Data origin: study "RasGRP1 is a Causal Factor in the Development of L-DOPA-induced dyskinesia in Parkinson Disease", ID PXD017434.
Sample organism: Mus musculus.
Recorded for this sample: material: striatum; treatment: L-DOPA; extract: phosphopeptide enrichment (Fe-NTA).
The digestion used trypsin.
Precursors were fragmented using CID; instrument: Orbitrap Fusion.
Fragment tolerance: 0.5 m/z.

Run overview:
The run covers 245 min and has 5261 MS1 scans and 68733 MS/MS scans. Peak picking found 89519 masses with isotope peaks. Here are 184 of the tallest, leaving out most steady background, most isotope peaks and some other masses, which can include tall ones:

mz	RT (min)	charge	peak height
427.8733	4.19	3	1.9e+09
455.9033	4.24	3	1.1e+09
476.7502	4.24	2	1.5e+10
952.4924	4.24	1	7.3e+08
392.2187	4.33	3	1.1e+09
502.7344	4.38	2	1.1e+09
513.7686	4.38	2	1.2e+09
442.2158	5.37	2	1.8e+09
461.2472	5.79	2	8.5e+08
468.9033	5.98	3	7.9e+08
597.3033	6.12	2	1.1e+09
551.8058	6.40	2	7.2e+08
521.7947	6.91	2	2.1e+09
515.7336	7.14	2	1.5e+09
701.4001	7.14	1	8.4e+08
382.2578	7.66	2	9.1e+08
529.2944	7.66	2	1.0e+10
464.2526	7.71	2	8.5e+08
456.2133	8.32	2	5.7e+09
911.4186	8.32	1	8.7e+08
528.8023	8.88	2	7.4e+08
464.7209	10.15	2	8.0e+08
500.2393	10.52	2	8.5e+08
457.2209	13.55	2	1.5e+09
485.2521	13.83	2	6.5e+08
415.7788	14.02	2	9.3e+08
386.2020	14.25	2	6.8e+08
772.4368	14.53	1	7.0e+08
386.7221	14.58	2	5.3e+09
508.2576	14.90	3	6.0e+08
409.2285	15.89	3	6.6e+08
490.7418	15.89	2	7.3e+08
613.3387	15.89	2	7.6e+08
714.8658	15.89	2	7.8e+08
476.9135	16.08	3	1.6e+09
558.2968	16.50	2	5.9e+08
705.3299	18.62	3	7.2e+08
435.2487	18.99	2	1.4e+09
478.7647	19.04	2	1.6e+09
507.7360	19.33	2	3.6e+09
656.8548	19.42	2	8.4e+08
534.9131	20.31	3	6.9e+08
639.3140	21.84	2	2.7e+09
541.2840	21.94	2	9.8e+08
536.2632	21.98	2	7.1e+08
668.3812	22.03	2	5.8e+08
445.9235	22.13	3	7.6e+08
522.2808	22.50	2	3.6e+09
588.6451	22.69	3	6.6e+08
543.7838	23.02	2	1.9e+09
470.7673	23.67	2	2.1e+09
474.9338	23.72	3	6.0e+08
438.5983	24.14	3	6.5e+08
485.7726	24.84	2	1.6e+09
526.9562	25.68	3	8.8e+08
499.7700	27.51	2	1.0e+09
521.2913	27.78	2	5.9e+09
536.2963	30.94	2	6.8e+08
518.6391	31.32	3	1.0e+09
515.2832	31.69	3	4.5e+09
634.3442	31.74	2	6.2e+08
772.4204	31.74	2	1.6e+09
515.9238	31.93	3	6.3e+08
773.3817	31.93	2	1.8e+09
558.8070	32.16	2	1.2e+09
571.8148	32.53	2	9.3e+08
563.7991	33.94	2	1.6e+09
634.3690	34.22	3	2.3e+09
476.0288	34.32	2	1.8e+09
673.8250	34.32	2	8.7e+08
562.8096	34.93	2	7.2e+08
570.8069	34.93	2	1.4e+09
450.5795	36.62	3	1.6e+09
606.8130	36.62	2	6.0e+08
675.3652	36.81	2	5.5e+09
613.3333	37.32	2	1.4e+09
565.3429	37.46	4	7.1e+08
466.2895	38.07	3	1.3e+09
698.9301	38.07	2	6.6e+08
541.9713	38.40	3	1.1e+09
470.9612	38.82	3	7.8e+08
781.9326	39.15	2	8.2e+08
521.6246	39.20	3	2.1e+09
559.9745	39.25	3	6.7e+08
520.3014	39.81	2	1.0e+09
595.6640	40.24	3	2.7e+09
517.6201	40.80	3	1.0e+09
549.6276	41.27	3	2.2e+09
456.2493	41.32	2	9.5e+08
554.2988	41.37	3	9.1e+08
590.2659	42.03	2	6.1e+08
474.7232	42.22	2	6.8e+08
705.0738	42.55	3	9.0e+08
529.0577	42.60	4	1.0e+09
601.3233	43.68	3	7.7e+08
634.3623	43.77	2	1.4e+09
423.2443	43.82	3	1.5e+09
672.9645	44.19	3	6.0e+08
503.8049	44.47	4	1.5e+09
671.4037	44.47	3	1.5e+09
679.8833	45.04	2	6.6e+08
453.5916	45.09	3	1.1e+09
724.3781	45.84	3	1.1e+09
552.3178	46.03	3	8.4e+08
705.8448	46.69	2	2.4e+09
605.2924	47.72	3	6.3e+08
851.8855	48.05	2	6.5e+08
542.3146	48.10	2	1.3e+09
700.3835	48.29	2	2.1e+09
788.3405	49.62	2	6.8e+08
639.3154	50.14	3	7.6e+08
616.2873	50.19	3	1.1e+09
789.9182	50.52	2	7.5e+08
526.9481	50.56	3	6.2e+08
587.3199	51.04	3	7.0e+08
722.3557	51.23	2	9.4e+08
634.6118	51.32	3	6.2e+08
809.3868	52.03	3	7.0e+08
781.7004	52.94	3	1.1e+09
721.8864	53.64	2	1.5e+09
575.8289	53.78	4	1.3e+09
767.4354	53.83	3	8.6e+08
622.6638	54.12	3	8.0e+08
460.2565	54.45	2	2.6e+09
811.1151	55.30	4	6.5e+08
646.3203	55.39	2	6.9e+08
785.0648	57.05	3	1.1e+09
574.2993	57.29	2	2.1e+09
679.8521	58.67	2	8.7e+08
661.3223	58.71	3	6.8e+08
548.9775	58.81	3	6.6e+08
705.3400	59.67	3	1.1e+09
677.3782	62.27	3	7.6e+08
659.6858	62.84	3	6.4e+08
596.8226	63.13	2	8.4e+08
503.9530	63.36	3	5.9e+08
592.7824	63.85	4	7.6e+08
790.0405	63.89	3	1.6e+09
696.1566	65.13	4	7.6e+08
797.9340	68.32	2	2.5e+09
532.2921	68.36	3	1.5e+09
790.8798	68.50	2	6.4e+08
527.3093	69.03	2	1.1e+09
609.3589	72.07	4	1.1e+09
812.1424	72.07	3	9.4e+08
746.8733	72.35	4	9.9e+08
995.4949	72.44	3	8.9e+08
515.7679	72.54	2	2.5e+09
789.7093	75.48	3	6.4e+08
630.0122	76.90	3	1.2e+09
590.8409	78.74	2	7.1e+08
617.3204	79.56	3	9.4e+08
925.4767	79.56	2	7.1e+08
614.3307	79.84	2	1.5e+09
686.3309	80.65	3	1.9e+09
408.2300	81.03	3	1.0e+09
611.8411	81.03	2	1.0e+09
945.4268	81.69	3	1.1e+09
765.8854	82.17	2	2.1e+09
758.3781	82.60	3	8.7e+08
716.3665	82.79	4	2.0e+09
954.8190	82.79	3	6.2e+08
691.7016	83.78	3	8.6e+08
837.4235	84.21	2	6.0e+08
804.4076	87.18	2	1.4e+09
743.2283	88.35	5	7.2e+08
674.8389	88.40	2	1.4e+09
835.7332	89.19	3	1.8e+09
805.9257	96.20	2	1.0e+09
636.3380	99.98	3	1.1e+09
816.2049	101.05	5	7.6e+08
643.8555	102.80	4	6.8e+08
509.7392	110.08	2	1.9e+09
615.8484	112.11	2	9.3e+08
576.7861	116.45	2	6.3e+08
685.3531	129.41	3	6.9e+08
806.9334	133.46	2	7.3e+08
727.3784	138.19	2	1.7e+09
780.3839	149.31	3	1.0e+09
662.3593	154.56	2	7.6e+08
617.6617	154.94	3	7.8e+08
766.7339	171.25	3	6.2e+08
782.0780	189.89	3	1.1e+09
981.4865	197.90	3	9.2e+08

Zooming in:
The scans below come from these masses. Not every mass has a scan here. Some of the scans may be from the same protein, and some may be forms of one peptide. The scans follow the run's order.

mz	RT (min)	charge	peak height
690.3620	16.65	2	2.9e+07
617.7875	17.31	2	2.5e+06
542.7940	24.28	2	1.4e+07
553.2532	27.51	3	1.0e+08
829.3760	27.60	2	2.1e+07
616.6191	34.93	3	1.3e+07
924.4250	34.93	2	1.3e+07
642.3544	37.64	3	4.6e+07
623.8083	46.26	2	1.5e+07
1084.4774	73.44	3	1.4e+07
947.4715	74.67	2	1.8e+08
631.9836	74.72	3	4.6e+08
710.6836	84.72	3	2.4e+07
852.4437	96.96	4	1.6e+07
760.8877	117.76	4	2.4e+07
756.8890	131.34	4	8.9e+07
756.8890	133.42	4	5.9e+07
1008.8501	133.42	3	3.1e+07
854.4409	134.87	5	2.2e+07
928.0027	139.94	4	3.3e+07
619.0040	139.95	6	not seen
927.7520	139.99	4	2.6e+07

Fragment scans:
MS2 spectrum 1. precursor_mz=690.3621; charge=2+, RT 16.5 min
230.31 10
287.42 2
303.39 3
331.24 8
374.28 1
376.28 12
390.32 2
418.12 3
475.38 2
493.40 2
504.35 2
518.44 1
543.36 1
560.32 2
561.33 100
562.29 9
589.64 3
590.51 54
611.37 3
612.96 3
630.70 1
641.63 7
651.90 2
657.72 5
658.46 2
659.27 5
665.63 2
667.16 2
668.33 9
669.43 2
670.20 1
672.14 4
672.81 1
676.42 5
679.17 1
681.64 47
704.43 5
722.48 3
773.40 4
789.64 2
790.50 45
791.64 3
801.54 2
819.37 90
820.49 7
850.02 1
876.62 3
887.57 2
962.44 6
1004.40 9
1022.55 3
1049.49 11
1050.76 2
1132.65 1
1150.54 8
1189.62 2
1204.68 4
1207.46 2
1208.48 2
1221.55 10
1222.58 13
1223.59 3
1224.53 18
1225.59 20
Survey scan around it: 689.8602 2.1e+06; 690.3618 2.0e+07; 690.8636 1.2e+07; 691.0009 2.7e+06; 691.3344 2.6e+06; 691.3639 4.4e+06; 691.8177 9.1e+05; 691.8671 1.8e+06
Fragment annotation: 376.28 is y1 +K[TMT6plex], 504.35 is y2 +Q, 561.33 is y3 +G, 676.42 is y4 +D, 790.50 is y5 +N, 962.44 is y7 +GD, 1049.49 is y8 +S, 331.24 is b1 +[TMT6plex]-T, 418.12 is b2 +S, 704.43 is b5 +GDN, 819.37 is b6 +D, 1004.40 is b8 +GQ, 658.46 is y4-H2O, 659.27 is y4-NH3, 773.40 is y5-NH3, 681.64 is precursor-H2O++, 562.29 is y3 isotope, 791.64 is y5 isotope, 820.49 is b6 isotope
Candidate sequences: {"[TMT6plex]-TSGDNDGQK[TMT6plex]": "secure, 99%"}
From: Calmodulin regulator protein PCP4 (Pcp4, P63054)

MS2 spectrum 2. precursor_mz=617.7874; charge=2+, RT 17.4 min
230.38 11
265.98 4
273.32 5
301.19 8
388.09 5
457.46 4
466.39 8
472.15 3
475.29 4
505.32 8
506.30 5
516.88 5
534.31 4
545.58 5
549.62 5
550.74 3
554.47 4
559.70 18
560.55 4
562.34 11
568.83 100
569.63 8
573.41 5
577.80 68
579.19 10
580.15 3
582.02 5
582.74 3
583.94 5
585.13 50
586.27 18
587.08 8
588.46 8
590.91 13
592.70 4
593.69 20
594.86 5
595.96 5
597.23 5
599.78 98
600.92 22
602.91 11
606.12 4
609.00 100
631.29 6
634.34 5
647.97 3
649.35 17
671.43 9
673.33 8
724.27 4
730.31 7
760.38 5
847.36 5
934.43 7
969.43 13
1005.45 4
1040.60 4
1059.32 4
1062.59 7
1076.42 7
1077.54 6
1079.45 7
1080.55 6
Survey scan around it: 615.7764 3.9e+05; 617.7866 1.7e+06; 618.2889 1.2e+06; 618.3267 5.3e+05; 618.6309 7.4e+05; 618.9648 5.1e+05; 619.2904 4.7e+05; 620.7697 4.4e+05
Fragment annotation: 586.27 is y4, 673.33 is y5 +S, 760.38 is y6 +S, 847.36 is y7 +S, 934.43 is y8 +S, 301.19 is b1 +[TMT6plex]-A, 475.29 is b3 +SS, 562.34 is b4 +S, 649.35 is b5 +S, 472.15 is y3-NH3, 631.29 is b5-H2O, 273.32 is a1, 534.31 is a4, 609.00 is precursor-H2O++, 587.08 is y4 isotope
Candidate sequences: {"[TMT6plex]-ASSSSPY[Phospho]AR": "secure, 98%"}
From: Voltage-dependent calcium channel gamma-4 subunit (Cacng4, Q9JJV4)

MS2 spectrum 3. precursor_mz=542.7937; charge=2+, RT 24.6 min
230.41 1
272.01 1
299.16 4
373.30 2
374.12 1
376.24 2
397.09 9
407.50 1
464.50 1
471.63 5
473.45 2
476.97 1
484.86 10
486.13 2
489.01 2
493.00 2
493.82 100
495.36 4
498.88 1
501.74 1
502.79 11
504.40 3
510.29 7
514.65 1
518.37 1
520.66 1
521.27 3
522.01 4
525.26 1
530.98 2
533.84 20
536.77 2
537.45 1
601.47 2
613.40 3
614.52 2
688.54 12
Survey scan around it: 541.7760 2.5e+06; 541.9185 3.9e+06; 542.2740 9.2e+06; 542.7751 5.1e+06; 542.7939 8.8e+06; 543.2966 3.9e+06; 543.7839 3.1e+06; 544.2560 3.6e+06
Fragment annotation: -
Candidate sequences: unknown

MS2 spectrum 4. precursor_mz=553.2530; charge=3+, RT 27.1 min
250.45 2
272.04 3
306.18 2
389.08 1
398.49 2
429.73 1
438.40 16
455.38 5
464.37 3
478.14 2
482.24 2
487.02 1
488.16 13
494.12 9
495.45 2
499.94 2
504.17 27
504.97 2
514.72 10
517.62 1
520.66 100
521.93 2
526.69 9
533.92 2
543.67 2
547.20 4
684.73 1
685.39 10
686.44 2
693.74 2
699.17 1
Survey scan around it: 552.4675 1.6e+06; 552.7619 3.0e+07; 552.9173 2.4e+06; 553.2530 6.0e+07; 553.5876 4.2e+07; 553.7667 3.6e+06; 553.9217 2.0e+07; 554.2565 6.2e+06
Fragment annotation: 685.39 is y5, 272.04 is b2++ +[TMT6plex]-RR, 438.40 is b5-H3PO4++, 526.69 is b6-H2O++, 520.66 is precursor-H3PO4+++, 547.20 is precursor-H2O+++, 686.44 is y5 isotope
Candidate sequences: {"[TMT6plex]-RRS[Phospho]PS[Phospho]PYYSR": "probable, 95%"}
From: Transformer-2 protein homolog beta (Tra2b, P62996) (or a close relative)

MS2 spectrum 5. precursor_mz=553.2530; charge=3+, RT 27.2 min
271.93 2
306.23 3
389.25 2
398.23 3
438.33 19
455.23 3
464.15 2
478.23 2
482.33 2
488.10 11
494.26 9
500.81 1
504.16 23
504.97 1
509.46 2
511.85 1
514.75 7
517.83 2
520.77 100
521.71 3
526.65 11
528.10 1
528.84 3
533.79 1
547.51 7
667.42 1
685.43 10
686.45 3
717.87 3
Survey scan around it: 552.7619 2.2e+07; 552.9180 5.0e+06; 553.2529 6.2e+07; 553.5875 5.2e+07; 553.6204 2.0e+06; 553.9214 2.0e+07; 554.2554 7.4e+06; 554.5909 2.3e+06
Fragment annotation: 685.43 is y5, 306.23 is b3-H3PO4++, 438.33 is b5-H3PO4++, 526.65 is b6-H2O++, 520.77 is precursor-H3PO4+++, 547.51 is precursor-H2O+++, 686.45 is y5 isotope
Candidate sequences: {"[TMT6plex]-RRS[Phospho]PS[Phospho]PYYSR": "favoured, 65%", "[TMT6plex]-RRS[Phospho]PSPYYS[Phospho]R": "outside chance, 15%"}
The doubt is over which residue is modified.
From: Transformer-2 protein homolog beta (Tra2b, P62996) (or a close relative)

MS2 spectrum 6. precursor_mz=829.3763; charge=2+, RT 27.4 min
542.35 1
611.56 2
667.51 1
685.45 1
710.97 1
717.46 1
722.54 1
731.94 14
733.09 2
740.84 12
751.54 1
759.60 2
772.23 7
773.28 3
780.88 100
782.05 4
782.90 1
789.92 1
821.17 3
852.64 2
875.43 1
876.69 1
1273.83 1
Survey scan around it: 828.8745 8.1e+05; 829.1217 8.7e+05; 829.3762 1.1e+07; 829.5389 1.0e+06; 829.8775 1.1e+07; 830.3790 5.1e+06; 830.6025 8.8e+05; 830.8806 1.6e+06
Fragment annotation: 611.56 is b3-H3PO4, 780.88 is precursor-H3PO4++
Candidate sequences: {"[TMT6plex]-RRS[Phospho]PS[Phospho]PYYSR": "probable, 85%"}
From: Transformer-2 protein homolog beta (Tra2b, P62996) (or a close relative)

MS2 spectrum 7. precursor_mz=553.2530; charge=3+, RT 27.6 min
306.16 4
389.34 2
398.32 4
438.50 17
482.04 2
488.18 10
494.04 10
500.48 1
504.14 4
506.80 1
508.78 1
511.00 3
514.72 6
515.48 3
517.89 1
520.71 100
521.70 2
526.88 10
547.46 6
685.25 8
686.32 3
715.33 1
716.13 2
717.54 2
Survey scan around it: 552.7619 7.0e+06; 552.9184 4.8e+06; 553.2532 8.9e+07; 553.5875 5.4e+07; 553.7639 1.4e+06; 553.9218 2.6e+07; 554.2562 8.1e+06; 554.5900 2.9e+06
Fragment annotation: 685.25 is y5, 306.16 is b3-H3PO4++, 438.50 is b5-H3PO4++, 526.88 is b6-H2O++, 520.71 is precursor-H3PO4+++, 547.46 is precursor-H2O+++, 686.32 is y5 isotope
Candidate sequences: {"[TMT6plex]-RRS[Phospho]PS[Phospho]PYYSR": "uncertain, 50%"}
From: Transformer-2 protein homolog beta (Tra2b, P62996) (or a close relative), if the peptide is right

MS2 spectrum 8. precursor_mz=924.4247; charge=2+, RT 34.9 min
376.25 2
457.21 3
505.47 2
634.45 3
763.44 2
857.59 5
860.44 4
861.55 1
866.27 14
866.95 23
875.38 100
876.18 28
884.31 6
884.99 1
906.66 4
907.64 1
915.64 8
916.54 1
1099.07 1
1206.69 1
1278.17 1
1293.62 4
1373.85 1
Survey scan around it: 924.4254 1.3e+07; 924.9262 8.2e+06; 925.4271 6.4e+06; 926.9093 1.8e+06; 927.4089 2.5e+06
Fragment annotation: 505.47 is y2 +EK[TMT6plex], 634.45 is y3 +E, 763.44 is y4 +E, 1293.62 is y9, 857.59 is b6, 860.44 is y5-NH3, 457.21 is b3-H3PO4, 875.38 is precursor-H3PO4++, 915.64 is precursor-H2O++, 861.55 is y5-NH3 isotope
Candidate sequences: {"[TMT6plex]-TGS[Phospho]STNNNEEEK[TMT6plex]": "uncertain, 55%", "[TMT6plex]-T[Phospho]GSSTNNNEEEK[TMT6plex]": "outside chance, 35%", "[TMT6plex]-TGSS[Phospho]TNNNEEEK[TMT6plex]": "outside chance, 10%"}
The doubt is over which residue is modified.
From: Gamma-aminobutyric acid type B receptor subunit 1 (Gabbr1, Q9WV18)

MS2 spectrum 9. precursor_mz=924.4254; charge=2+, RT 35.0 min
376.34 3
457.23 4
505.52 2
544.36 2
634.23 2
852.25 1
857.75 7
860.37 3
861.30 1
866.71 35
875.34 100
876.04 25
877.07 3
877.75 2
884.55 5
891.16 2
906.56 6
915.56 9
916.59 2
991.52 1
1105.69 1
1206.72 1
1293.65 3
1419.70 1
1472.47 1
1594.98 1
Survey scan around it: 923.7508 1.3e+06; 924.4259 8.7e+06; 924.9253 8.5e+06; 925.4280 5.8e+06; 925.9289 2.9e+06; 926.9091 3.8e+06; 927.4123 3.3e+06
Fragment annotation: 376.34 is y1 +K[TMT6plex], 505.52 is y2 +E, 1293.65 is y9, 860.37 is y5-NH3, 1419.70 is y11-H3PO4, 457.23 is b3-H3PO4, 544.36 is b4-H3PO4, 875.34 is precursor-H3PO4++, 915.56 is precursor-H2O++, 861.30 is y5-NH3 isotope
Candidate sequences: {"[TMT6plex]-TGS[Phospho]STNNNEEEK[TMT6plex]": "favoured, 70%", "[TMT6plex]-T[Phospho]GSSTNNNEEEK[TMT6plex]": "outside chance, 20%", "[TMT6plex]-TGSS[Phospho]TNNNEEEK[TMT6plex]": "outside chance, 5%"}
The doubt is over which residue is modified.
From: Gamma-aminobutyric acid type B receptor subunit 1 (Gabbr1, Q9WV18)

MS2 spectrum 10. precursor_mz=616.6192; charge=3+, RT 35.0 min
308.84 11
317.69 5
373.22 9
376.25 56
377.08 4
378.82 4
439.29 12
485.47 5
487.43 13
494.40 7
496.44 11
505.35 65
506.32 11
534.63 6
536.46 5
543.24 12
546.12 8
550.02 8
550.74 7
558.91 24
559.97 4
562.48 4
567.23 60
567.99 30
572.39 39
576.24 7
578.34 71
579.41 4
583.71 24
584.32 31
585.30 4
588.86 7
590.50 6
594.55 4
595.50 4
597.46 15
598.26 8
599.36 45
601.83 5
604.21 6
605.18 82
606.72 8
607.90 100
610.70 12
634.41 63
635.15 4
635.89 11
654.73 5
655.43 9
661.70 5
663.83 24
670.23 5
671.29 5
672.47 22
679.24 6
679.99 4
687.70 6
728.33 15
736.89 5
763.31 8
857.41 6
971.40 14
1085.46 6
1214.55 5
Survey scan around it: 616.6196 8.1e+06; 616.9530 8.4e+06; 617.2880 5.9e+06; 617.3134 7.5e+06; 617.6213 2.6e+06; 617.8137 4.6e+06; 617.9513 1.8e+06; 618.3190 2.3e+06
Fragment annotation: 376.25 is y1 +K[TMT6plex], 505.35 is y2 +E, 634.41 is y3 +E, 317.69 is y3++, 763.31 is y4 +E, 439.29 is y5++ +N, 496.44 is y6++ +N, 857.41 is b6, 971.40 is b7 +N, 1085.46 is b8 +N, 543.24 is b8++, 1214.55 is b9 +E, 607.90 is b9++, 672.47 is b10++ +E, 736.89 is b11++ +E, 494.40 is b8-H3PO4++, 558.91 is b9-H3PO4++, 487.43 is y6-H2O++ or y2-H2O, 584.32 is precursor-H3PO4+++, 610.70 is precursor-H2O+++, 377.08 is y1 isotope, 506.32 is y2 isotope
Candidate sequences: {"[TMT6plex]-TGS[Phospho]STNNNEEEK[TMT6plex]": "uncertain, 50%", "[TMT6plex]-TGSS[Phospho]TNNNEEEK[TMT6plex]": "outside chance, 25%", "[TMT6plex]-TGSST[Phospho]NNNEEEK[TMT6plex]": "outside chance, 15%", "[TMT6plex]-T[Phospho]GSSTNNNEEEK[TMT6plex]": "outside chance, 10%"}
The doubt is over which residue is modified.
From: Gamma-aminobutyric acid type B receptor subunit 1 (Gabbr1, Q9WV18)

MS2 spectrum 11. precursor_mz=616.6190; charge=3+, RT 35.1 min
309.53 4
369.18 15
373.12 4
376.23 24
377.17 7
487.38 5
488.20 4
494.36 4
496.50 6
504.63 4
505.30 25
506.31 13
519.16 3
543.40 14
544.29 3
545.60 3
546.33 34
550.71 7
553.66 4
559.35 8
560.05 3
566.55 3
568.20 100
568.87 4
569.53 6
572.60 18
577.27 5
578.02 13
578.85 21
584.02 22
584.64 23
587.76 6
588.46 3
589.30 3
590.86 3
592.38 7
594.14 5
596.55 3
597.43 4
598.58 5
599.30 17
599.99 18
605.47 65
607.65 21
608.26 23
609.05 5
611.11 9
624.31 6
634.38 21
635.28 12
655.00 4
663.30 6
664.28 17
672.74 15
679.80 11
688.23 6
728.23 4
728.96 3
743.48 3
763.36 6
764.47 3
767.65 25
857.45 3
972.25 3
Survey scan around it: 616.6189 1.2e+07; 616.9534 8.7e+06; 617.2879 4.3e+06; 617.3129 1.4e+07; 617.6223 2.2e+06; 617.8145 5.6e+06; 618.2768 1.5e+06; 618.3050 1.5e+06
Fragment annotation: 376.23 is y1 +K[TMT6plex], 505.30 is y2 +E, 634.38 is y3 +E, 763.36 is y4 +E, 857.45 is b6, 543.40 is b8++ +NN, 607.65 is b9++ +E, 672.74 is b10++ +E, 494.36 is b8-H3PO4++, 584.02 is precursor-H3PO4+++, 377.17 is y1 isotope, 764.47 is y4 isotope
Candidate sequences: {"[TMT6plex]-TGS[Phospho]STNNNEEEK[TMT6plex]": "outside chance, 35%", "[TMT6plex]-TGSS[Phospho]TNNNEEEK[TMT6plex]": "outside chance, 30%", "[TMT6plex]-T[Phospho]GSSTNNNEEEK[TMT6plex]": "outside chance, 20%", "[TMT6plex]-TGSST[Phospho]NNNEEEK[TMT6plex]": "outside chance, 5%"}
The doubt is over which residue is modified.
From: Gamma-aminobutyric acid type B receptor subunit 1 (Gabbr1, Q9WV18)

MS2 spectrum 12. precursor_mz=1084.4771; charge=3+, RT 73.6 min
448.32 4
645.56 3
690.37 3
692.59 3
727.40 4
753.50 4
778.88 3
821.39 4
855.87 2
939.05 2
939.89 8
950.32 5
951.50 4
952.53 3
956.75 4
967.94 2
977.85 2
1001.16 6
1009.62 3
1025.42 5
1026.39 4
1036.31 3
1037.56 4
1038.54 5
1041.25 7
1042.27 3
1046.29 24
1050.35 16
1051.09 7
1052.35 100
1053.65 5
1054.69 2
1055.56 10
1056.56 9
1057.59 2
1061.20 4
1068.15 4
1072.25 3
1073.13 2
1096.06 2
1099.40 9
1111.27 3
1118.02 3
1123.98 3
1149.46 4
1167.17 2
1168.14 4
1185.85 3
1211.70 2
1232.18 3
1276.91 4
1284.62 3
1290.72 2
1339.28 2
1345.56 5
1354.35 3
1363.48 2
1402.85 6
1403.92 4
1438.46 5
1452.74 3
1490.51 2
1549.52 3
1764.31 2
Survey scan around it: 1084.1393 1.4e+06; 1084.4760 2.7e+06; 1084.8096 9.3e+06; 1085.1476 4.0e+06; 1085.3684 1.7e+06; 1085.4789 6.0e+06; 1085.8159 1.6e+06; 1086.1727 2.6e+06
Fragment annotation: 448.32 is y4, 821.39 is y7 +EED, 950.32 is y8 +E, 727.40 is b4, 956.75 is b7 +AGT, 1055.56 is b8 +V, 645.56 is b10++ +PH, 1167.17 is b19-H3PO4++, 1490.51 is b25-H3PO4++, 1050.35 is y17++ or y18-H3PO4++, 1099.40 is y18++ or y19-H3PO4++, 951.50 is y8 isotope
Candidate sequences: {"[TMT6plex]-IQQQAGTVPHSQEEDS[Phospho]QEEEEDVSSR": "probable, 90%", "[TMT6plex]-IQQQAGTVPHS[Phospho]QEEDSQEEEEDVSSR": "outside chance, 5%"}
The doubt is over which residue is modified.
From: Transmembrane protein 51 (Tmem51, Q99LG1)

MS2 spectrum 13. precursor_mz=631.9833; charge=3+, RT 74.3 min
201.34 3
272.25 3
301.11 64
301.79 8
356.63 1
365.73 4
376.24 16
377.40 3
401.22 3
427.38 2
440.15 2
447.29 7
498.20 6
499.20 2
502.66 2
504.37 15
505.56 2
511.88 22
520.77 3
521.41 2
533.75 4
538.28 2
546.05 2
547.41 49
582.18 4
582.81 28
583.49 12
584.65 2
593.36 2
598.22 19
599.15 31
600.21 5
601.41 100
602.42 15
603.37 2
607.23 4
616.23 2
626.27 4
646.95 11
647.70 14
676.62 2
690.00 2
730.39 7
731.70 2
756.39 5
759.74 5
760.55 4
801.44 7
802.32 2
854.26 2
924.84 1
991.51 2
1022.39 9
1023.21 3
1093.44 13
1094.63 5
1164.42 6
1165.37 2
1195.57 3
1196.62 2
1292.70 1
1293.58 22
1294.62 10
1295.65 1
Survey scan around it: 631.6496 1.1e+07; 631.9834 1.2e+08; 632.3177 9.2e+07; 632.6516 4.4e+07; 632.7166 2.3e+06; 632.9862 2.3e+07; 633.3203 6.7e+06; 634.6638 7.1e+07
Fragment annotation: 376.24 is y1 +K[TMT6plex], 447.29 is y2 +A, 504.37 is y3 +G, 601.41 is y4 +P, 730.39 is y5 +E, 365.73 is y5++, 801.44 is y6 +A, 401.22 is y6++, 520.77 is y9++ +PAA, 582.18 is b10++, 646.95 is b11++ +E, 583.49 is y4-H2O, 1295.65 is y12-H3PO4, 498.20 is b9-H3PO4++, 533.75 is b10-H3PO4++, 301.11 is a1 or y4++, 598.22 is b4-NH3 or b11-H3PO4++, 599.15 is precursor-H3PO4+++, 377.40 is y1 isotope, 505.56 is y3 isotope, 584.65 is y4-H2O isotope, 602.42 is y4 isotope, 802.32 is y6 isotope
Candidate sequences: {"[TMT6plex]-VNGDAS[Phospho]PAAAEPGAK[TMT6plex] as its M+1 isotope": "probable, 90%"}
From: Myristoylated alanine-rich C-kinase substrate (Marcks, P26645)

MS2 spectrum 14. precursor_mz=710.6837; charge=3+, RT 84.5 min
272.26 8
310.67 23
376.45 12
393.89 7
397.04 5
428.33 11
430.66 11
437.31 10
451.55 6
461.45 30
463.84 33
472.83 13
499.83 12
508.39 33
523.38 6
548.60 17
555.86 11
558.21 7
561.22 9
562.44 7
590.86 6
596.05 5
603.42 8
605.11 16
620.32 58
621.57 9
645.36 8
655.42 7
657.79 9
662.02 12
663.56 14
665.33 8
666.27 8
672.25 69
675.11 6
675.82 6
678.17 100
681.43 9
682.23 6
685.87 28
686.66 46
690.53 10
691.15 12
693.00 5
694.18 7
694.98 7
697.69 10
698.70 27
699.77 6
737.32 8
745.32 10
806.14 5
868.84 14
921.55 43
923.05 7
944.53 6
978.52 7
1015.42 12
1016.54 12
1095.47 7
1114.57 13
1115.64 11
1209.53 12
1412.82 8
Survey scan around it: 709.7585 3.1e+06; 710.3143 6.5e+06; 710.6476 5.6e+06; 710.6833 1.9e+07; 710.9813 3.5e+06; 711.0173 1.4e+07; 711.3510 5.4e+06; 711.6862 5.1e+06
Fragment annotation: 523.38 is y4, 620.32 is y5 +P, 310.67 is y5++, 737.32 is y13++, 561.22 is b3 +[TMT6plex]-LSM, 437.31 is b6++ +PQS, 944.53 is b7 +A, 472.83 is b7++, 1015.42 is b8 +A, 508.39 is b8++, 1114.57 is b9 +V, 665.33 is b11++ +NT, 921.55 is b15++, 978.52 is b16++ +N, 1412.82 is b12-H3PO4, 678.17 is precursor-H3PO4+++, 1115.64 is b9 isotope
Candidate sequences: {"[TMT6plex]-LSMPQSAAVNTT[Phospho]PPHNR": "probable, 95%"}
From: Ral GTPase-activating protein subunit beta (Ralgapb, Q8BQZ4)

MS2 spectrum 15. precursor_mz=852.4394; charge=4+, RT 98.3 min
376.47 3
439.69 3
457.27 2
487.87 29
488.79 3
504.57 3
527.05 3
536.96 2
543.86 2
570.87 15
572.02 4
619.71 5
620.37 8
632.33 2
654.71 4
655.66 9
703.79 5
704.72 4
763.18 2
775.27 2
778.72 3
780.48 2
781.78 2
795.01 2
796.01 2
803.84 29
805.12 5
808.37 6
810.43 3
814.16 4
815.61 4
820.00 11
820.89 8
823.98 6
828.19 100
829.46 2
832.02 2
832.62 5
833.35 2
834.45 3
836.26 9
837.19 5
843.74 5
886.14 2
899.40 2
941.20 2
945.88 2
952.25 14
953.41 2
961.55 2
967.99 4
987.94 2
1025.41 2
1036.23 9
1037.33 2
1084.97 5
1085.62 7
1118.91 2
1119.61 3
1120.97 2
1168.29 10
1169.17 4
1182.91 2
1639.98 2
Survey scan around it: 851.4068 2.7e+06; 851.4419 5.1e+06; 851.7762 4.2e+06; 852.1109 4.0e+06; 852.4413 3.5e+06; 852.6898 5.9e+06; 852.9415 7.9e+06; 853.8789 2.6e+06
Fragment annotation: 780.48 is y7, 487.87 is y9++ +PP, 655.66 is y12++ +APS[Phospho], 836.26 is y15++ +PS[Phospho]P, 1639.98 is b15, 570.87 is y11-H3PO4++, 952.25 is b18-H3PO4++, 1168.29 is b22-H3PO4++, 1036.23 is b20-H3PO4++ or y30+++, 828.19 is precursor-H3PO4++++
Candidate sequences: {"[TMT6plex]-AATATRPPGPPPAPQPPS[Phospho]PAPS[Phospho]PPPRPALAR": "probable, 95%"}
From: Proline-rich AKT1 substrate 1 (Akt1s1, Q9D1F4)

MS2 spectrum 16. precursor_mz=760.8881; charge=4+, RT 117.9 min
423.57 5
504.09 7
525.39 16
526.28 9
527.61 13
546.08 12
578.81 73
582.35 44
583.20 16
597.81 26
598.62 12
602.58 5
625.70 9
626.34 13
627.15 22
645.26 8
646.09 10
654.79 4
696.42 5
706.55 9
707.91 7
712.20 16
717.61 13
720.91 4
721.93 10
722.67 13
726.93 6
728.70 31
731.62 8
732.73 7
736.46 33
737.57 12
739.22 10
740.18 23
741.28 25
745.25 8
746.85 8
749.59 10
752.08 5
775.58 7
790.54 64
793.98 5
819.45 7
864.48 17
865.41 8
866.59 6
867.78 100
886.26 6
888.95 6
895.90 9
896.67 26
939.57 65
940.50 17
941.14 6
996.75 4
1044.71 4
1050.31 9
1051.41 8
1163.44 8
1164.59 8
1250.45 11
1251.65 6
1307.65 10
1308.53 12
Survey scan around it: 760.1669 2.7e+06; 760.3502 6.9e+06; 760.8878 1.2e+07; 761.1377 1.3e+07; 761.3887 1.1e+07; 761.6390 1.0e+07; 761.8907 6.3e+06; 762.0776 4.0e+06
Fragment annotation: 706.55 is y8++, 790.54 is y10++ +PA, 867.78 is y12++ +PG, 578.81 is y12+++, 895.90 is y13++ +G, 597.81 is y13+++, 939.57 is y14++ +S, 775.58 is y17+++ +M[Oxidation]WI, 864.48 is b6, 1050.31 is b7 +W, 1163.44 is b8 +I, 582.35 is b8++, 1250.45 is b9 +S, 1307.65 is b10 +G, 731.62 is b12++ +PG, 736.46 is precursor-H3PO4++++, 865.41 is b6 isotope, 1164.59 is b8 isotope, 1251.65 is b9 isotope
Candidate sequences: {"[TMT6plex]-GEETAM[Oxidation]WISGPGPAPSK[TMT6plex]ST[Phospho]PEK[TMT6plex]": "favoured, 65%", "[TMT6plex]-GEETAM[Oxidation]WISGPGPAPSK[TMT6plex]S[Phospho]TPEK[TMT6plex]": "outside chance, 15%", "[TMT6plex]-GEETAM[Oxidation]WISGPGPAPS[Phospho]K[TMT6plex]STPEK[TMT6plex]": "outside chance, 15%"}
The doubt is over which residue is modified.
From: cAMP and cAMP-inhibited cGMP 3',5'-cyclic phosphodiesterase 10A (Pde10a, Q8CA95)

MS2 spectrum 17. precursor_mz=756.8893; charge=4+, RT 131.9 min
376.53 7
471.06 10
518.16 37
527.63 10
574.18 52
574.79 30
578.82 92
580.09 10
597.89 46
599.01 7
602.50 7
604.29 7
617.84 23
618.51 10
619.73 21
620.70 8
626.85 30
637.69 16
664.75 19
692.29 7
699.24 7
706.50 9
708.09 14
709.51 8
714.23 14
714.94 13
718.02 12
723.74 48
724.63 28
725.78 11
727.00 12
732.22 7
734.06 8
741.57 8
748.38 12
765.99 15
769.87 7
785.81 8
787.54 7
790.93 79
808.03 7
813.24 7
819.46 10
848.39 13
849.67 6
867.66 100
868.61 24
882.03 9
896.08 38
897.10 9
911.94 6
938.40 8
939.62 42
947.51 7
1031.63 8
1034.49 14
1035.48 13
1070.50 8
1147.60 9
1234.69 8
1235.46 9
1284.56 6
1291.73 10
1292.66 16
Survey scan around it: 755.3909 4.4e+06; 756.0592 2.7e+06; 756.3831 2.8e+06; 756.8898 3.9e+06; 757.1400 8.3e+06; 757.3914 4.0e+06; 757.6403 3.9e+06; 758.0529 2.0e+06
Fragment annotation: 602.50 is y3 +PEK[TMT6plex], 706.50 is y8++, 867.66 is y12++, 578.82 is y12+++, 896.08 is y13++ +G, 597.89 is y13+++, 939.62 is y14++ +S, 626.85 is y14+++, 664.75 is y15+++ +I, 848.39 is b6, 1034.49 is b7 +W, 1147.60 is b8 +I, 1234.69 is b9 +S, 1291.73 is b10 +G, 723.74 is b12++ +PG, 741.57 is y10-H3PO4++, 769.87 is y11-H3PO4++, 947.51 is y15-H3PO4++, 699.24 is b5-H2O
Candidate sequences: {"[TMT6plex]-GEETAMWISGPGPAPSK[TMT6plex]ST[Phospho]PEK[TMT6plex]": "favoured, 65%", "[TMT6plex]-GEETAMWISGPGPAPSK[TMT6plex]S[Phospho]TPEK[TMT6plex]": "outside chance, 20%", "[TMT6plex]-GEETAMWISGPGPAPS[Phospho]K[TMT6plex]STPEK[TMT6plex]": "outside chance, 10%"}
The doubt is over which residue is modified.
From: cAMP and cAMP-inhibited cGMP 3',5'-cyclic phosphodiesterase 10A (Pde10a, Q8CA95)

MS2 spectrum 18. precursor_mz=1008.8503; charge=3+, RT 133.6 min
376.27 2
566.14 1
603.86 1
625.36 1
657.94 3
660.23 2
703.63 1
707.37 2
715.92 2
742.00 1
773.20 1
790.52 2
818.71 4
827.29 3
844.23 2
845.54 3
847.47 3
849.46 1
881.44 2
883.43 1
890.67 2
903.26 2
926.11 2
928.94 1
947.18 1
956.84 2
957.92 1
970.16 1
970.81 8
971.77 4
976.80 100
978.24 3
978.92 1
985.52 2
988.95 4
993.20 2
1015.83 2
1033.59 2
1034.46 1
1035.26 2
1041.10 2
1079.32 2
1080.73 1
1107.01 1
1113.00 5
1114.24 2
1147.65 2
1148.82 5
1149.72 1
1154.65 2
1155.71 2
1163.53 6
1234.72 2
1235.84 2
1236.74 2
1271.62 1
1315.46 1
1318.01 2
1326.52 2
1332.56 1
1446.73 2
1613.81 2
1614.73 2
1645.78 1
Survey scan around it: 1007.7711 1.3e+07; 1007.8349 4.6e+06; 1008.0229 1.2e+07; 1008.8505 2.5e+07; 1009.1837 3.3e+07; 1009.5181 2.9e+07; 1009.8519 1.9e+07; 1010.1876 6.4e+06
Fragment annotation: 376.27 is y1 +K[TMT6plex], 1154.65 is y17++, 1113.00 is b18-H3PO4++, 1163.53 is b19-H3PO4++
Candidate sequences: {"[TMT6plex]-GEETAMWISGPGPAPSK[TMT6plex]S[Phospho]TPEK[TMT6plex]": "outside chance, 35%", "[TMT6plex]-GEETAMWISGPGPAPS[Phospho]K[TMT6plex]STPEK[TMT6plex]": "outside chance, 30%", "[TMT6plex]-GEETAMWISGPGPAPSK[TMT6plex]ST[Phospho]PEK[TMT6plex]": "outside chance, 20%", "[TMT6plex]-GEETAMWIS[Phospho]GPGPAPSK[TMT6plex]STPEK[TMT6plex]": "outside chance, 5%"}
The doubt is over which residue is modified.
From: cAMP and cAMP-inhibited cGMP 3',5'-cyclic phosphodiesterase 10A (Pde10a, Q8CA95)

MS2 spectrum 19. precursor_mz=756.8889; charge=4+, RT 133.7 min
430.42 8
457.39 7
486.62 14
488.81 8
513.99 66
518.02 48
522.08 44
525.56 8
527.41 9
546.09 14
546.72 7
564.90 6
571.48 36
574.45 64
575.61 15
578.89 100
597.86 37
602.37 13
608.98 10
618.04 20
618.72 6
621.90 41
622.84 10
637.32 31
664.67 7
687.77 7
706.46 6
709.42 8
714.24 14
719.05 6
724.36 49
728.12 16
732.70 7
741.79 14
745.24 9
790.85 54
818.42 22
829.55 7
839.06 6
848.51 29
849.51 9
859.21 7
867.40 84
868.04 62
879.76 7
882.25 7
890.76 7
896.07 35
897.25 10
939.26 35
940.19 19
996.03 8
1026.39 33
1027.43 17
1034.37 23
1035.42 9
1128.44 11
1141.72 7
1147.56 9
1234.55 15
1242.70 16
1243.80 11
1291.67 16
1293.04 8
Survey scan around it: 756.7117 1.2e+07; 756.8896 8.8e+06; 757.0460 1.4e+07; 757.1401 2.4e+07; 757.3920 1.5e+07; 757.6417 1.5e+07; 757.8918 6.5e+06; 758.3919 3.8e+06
Fragment annotation: 602.37 is y3 +PEK[TMT6plex], 706.46 is y8++, 867.40 is y12++, 578.89 is y12+++, 896.07 is y13++ +G, 597.86 is y13+++, 939.26 is y14++ +S, 996.03 is y15++ +I, 664.67 is y15+++, 848.51 is b6, 1034.37 is b7 +W, 1147.56 is b8 +I, 1234.55 is b9 +S, 618.04 is b9++, 1291.67 is b10 +G, 849.51 is b6 isotope, 1035.42 is b7 isotope
Candidate sequences: {"[TMT6plex]-GEETAMWISGPGPAPSK[TMT6plex]ST[Phospho]PEK[TMT6plex]": "uncertain, 55%", "[TMT6plex]-GEETAMWISGPGPAPSK[TMT6plex]S[Phospho]TPEK[TMT6plex]": "outside chance, 25%", "[TMT6plex]-GEETAMWISGPGPAPS[Phospho]K[TMT6plex]STPEK[TMT6plex]": "outside chance, 15%"}
The doubt is over which residue is modified.
From: cAMP and cAMP-inhibited cGMP 3',5'-cyclic phosphodiesterase 10A (Pde10a, Q8CA95)

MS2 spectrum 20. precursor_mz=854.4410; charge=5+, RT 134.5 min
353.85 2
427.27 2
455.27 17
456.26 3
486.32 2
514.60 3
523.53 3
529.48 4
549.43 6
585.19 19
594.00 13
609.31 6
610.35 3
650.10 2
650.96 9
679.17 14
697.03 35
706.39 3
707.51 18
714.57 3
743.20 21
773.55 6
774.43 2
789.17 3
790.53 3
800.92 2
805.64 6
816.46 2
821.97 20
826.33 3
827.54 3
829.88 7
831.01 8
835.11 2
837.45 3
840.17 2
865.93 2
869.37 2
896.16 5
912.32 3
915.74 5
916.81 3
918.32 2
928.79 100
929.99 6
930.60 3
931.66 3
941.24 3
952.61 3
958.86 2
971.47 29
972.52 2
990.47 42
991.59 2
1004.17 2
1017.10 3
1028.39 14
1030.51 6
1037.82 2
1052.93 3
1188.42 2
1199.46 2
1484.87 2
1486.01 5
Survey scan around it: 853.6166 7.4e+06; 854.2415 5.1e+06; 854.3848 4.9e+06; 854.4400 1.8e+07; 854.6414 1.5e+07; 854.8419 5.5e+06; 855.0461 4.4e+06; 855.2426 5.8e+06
Fragment annotation: -
Candidate sequences: no peptide assigned

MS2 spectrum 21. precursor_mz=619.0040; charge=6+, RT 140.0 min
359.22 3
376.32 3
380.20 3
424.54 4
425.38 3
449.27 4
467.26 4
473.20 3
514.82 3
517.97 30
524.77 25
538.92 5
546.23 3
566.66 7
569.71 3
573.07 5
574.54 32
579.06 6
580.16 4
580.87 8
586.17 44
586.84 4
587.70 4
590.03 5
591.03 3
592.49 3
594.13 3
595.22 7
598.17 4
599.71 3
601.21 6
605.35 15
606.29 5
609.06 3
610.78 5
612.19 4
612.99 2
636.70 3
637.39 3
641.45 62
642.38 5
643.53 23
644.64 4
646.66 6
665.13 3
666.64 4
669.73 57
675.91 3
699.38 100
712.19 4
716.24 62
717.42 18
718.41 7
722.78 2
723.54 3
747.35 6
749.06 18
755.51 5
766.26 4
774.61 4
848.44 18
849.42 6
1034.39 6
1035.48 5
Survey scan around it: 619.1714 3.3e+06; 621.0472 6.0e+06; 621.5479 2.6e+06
Fragment annotation: 376.32 is y1 +K[TMT6plex], 643.53 is y7++, 848.44 is b6, 517.97 is b7++ +W, 574.54 is b8++ +I, 699.38 is b5-H2O, 849.42 is b6 isotope
Candidate sequences: {"[TMT6plex]-GEETAMWISGPGPAPSK[TMT6plex]ST[Phospho]PEK[TMT6plex]LNVK[TMT6plex] as its M+1 isotope": "uncertain, 40%", "[TMT6plex]-GEETAMWISGPGPAPS[Phospho]K[TMT6plex]STPEK[TMT6plex]LNVK[TMT6plex] as its M+1 isotope": "outside chance, 15%", "[TMT6plex]-GEETAMWIS[Phospho]GPGPAPSK[TMT6plex]STPEK[TMT6plex]LNVK[TMT6plex] as its M+1 isotope": "outside chance, 15%", "[TMT6plex]-GEETAMWISGPGPAPSK[TMT6plex]S[Phospho]TPEK[TMT6plex]LNVK[TMT6plex] as its M+1 isotope": "outside chance, 15%"}
The doubt is over which residue is modified.
From: cAMP and cAMP-inhibited cGMP 3',5'-cyclic phosphodiesterase 10A (Pde10a, Q8CA95)

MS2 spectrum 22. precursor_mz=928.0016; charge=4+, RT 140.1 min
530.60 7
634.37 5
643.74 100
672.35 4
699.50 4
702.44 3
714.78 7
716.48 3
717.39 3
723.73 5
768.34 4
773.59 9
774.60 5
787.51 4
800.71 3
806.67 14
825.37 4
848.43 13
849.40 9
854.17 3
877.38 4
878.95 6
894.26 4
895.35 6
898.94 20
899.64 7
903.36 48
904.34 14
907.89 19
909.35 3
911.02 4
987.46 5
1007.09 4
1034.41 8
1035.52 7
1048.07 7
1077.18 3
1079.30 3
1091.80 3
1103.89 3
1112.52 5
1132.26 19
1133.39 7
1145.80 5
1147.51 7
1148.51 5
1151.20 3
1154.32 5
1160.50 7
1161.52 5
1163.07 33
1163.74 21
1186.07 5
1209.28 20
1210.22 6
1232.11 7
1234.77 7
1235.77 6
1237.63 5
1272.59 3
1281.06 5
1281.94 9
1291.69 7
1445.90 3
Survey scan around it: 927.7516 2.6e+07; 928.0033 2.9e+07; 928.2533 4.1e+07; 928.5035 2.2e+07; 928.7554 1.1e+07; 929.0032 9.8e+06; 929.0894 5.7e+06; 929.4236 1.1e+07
Fragment annotation: 702.44 is y4, 643.74 is y7++ +PEK[TMT6plex], 1132.26 is y14++, 1209.28 is y16++ +PG, 806.67 is y16+++, 717.39 is b5, 848.43 is b6 +M, 1034.41 is b7 +W, 1147.51 is b8 +I, 1234.77 is b9 +S, 1291.69 is b10 +G, 1163.07 is b19-H3PO4++, 903.36 is precursor-H3PO4++++, 849.40 is b6 isotope, 1035.52 is b7 isotope, 1148.51 is b8 isotope, 1235.77 is b9 isotope
Candidate sequences: {"[TMT6plex]-GEETAMWISGPGPAPSK[TMT6plex]ST[Phospho]PEK[TMT6plex]LNVK[TMT6plex] as its M+1 isotope": "outside chance, 35%", "[TMT6plex]-GEETAMWISGPGPAPSK[TMT6plex]S[Phospho]TPEK[TMT6plex]LNVK[TMT6plex] as its M+1 isotope": "outside chance, 30%", "[TMT6plex]-GEETAMWISGPGPAPS[Phospho]K[TMT6plex]STPEK[TMT6plex]LNVK[TMT6plex] as its M+1 isotope": "outside chance, 25%"}
The doubt is over which residue is modified.
From: cAMP and cAMP-inhibited cGMP 3',5'-cyclic phosphodiesterase 10A (Pde10a, Q8CA95)

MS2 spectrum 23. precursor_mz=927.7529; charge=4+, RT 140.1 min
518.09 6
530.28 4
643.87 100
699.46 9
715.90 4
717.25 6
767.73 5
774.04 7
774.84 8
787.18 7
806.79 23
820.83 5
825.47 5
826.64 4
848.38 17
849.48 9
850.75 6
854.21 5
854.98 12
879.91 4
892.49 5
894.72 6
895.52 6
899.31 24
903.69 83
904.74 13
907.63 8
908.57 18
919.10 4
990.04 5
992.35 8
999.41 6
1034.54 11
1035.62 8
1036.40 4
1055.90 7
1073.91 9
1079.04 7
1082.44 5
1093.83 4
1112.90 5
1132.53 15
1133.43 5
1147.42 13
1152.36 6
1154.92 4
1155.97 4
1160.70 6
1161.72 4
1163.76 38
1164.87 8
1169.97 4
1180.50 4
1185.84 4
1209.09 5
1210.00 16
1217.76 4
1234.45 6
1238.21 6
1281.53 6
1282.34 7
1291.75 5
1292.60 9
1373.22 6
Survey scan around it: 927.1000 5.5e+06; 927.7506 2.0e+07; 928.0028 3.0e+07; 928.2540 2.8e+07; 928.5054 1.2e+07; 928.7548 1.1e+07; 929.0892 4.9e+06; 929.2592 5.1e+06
Fragment annotation: 643.87 is y7++, 1132.53 is y14++, 806.79 is y16+++ +PG, 717.25 is b5, 848.38 is b6 +M, 1034.54 is b7 +W, 1147.42 is b8 +I, 1234.45 is b9 +S, 1291.75 is b10 +G, 899.31 is b16++, 699.46 is b5-H2O, 903.69 is precursor-H3PO4++++, 849.48 is b6 isotope, 1035.62 is b7 isotope
Candidate sequences: {"[TMT6plex]-GEETAMWISGPGPAPSK[TMT6plex]ST[Phospho]PEK[TMT6plex]LNVK[TMT6plex]": "uncertain, 50%", "[TMT6plex]-GEETAMWISGPGPAPSK[TMT6plex]S[Phospho]TPEK[TMT6plex]LNVK[TMT6plex]": "outside chance, 30%", "[TMT6plex]-GEETAMWISGPGPAPS[Phospho]K[TMT6plex]STPEK[TMT6plex]LNVK[TMT6plex]": "outside chance, 20%"}
The doubt is over which residue is modified.
From: cAMP and cAMP-inhibited cGMP 3',5'-cyclic phosphodiesterase 10A (Pde10a, Q8CA95)

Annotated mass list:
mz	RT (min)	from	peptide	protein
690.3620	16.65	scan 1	[TMT6plex]-TSGDNDGQK[TMT6plex]	Pcp4
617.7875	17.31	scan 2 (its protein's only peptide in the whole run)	[TMT6plex]-ASSSSPY[Phospho]AR	Cacng4 (rests on one peptide)
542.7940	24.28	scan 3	not assigned	-
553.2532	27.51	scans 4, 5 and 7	[TMT6plex]-RRS[Phospho]PS[Phospho]PYYSR	Tra2b (or a close relative)
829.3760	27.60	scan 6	[TMT6plex]-RRS[Phospho]PS[Phospho]PYYSR	Tra2b (or a close relative)
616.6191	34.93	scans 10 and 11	[TMT6plex]-TGS[Phospho]STNNNEEEK[TMT6plex] (site uncertain)	Gabbr1
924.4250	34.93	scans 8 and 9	[TMT6plex]-TGS[Phospho]STNNNEEEK[TMT6plex] (site uncertain)	Gabbr1
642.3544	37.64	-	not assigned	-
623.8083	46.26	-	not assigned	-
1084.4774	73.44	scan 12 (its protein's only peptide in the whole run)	[TMT6plex]-IQQQAGTVPHSQEEDS[Phospho]QEEEEDVSSR (site uncertain)	Tmem51 (rests on one peptide)
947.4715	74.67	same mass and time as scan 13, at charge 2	[TMT6plex]-VNGDAS[Phospho]PAAAEPGAK[TMT6plex] as its M+1 isotope	Marcks
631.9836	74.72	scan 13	[TMT6plex]-VNGDAS[Phospho]PAAAEPGAK[TMT6plex] as its M+1 isotope	Marcks
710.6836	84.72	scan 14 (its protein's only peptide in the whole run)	[TMT6plex]-LSMPQSAAVNTT[Phospho]PPHNR	Ralgapb (rests on one peptide)
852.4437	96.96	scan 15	[TMT6plex]-AATATRPPGPPPAPQPPS[Phospho]PAPS[Phospho]PPPRPALAR	Akt1s1
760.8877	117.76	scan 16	[TMT6plex]-GEETAM[Oxidation]WISGPGPAPSK[TMT6plex]ST[Phospho]PEK[TMT6plex] (site uncertain)	Pde10a
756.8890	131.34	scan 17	[TMT6plex]-GEETAMWISGPGPAPSK[TMT6plex]ST[Phospho]PEK[TMT6plex] (site uncertain)	Pde10a
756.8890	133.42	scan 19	[TMT6plex]-GEETAMWISGPGPAPSK[TMT6plex]ST[Phospho]PEK[TMT6plex] (site uncertain)	Pde10a
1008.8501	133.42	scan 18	[TMT6plex]-GEETAMWISGPGPAPSK[TMT6plex]S[Phospho]TPEK[TMT6plex] (site uncertain)	Pde10a
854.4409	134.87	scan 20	not assigned	-
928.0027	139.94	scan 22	[TMT6plex]-GEETAMWISGPGPAPSK[TMT6plex]ST[Phospho]PEK[TMT6plex]LNVK[TMT6plex] as its M+1 isotope (site uncertain)	Pde10a
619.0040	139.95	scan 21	[TMT6plex]-GEETAMWISGPGPAPSK[TMT6plex]ST[Phospho]PEK[TMT6plex]LNVK[TMT6plex] as its M+1 isotope (site uncertain)	Pde10a
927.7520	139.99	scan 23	[TMT6plex]-GEETAMWISGPGPAPSK[TMT6plex]ST[Phospho]PEK[TMT6plex]LNVK[TMT6plex] (site uncertain)	Pde10a

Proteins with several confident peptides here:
- Scans 16, 17, 18, 19, 21, 22 and 23: 2 peptides of cAMP and cAMP-inhibited cGMP 3',5'-cyclic phosphodiesterase 10A (Pde10a, Q8CA95). These scans cover residues 762-787 of its 790 residues.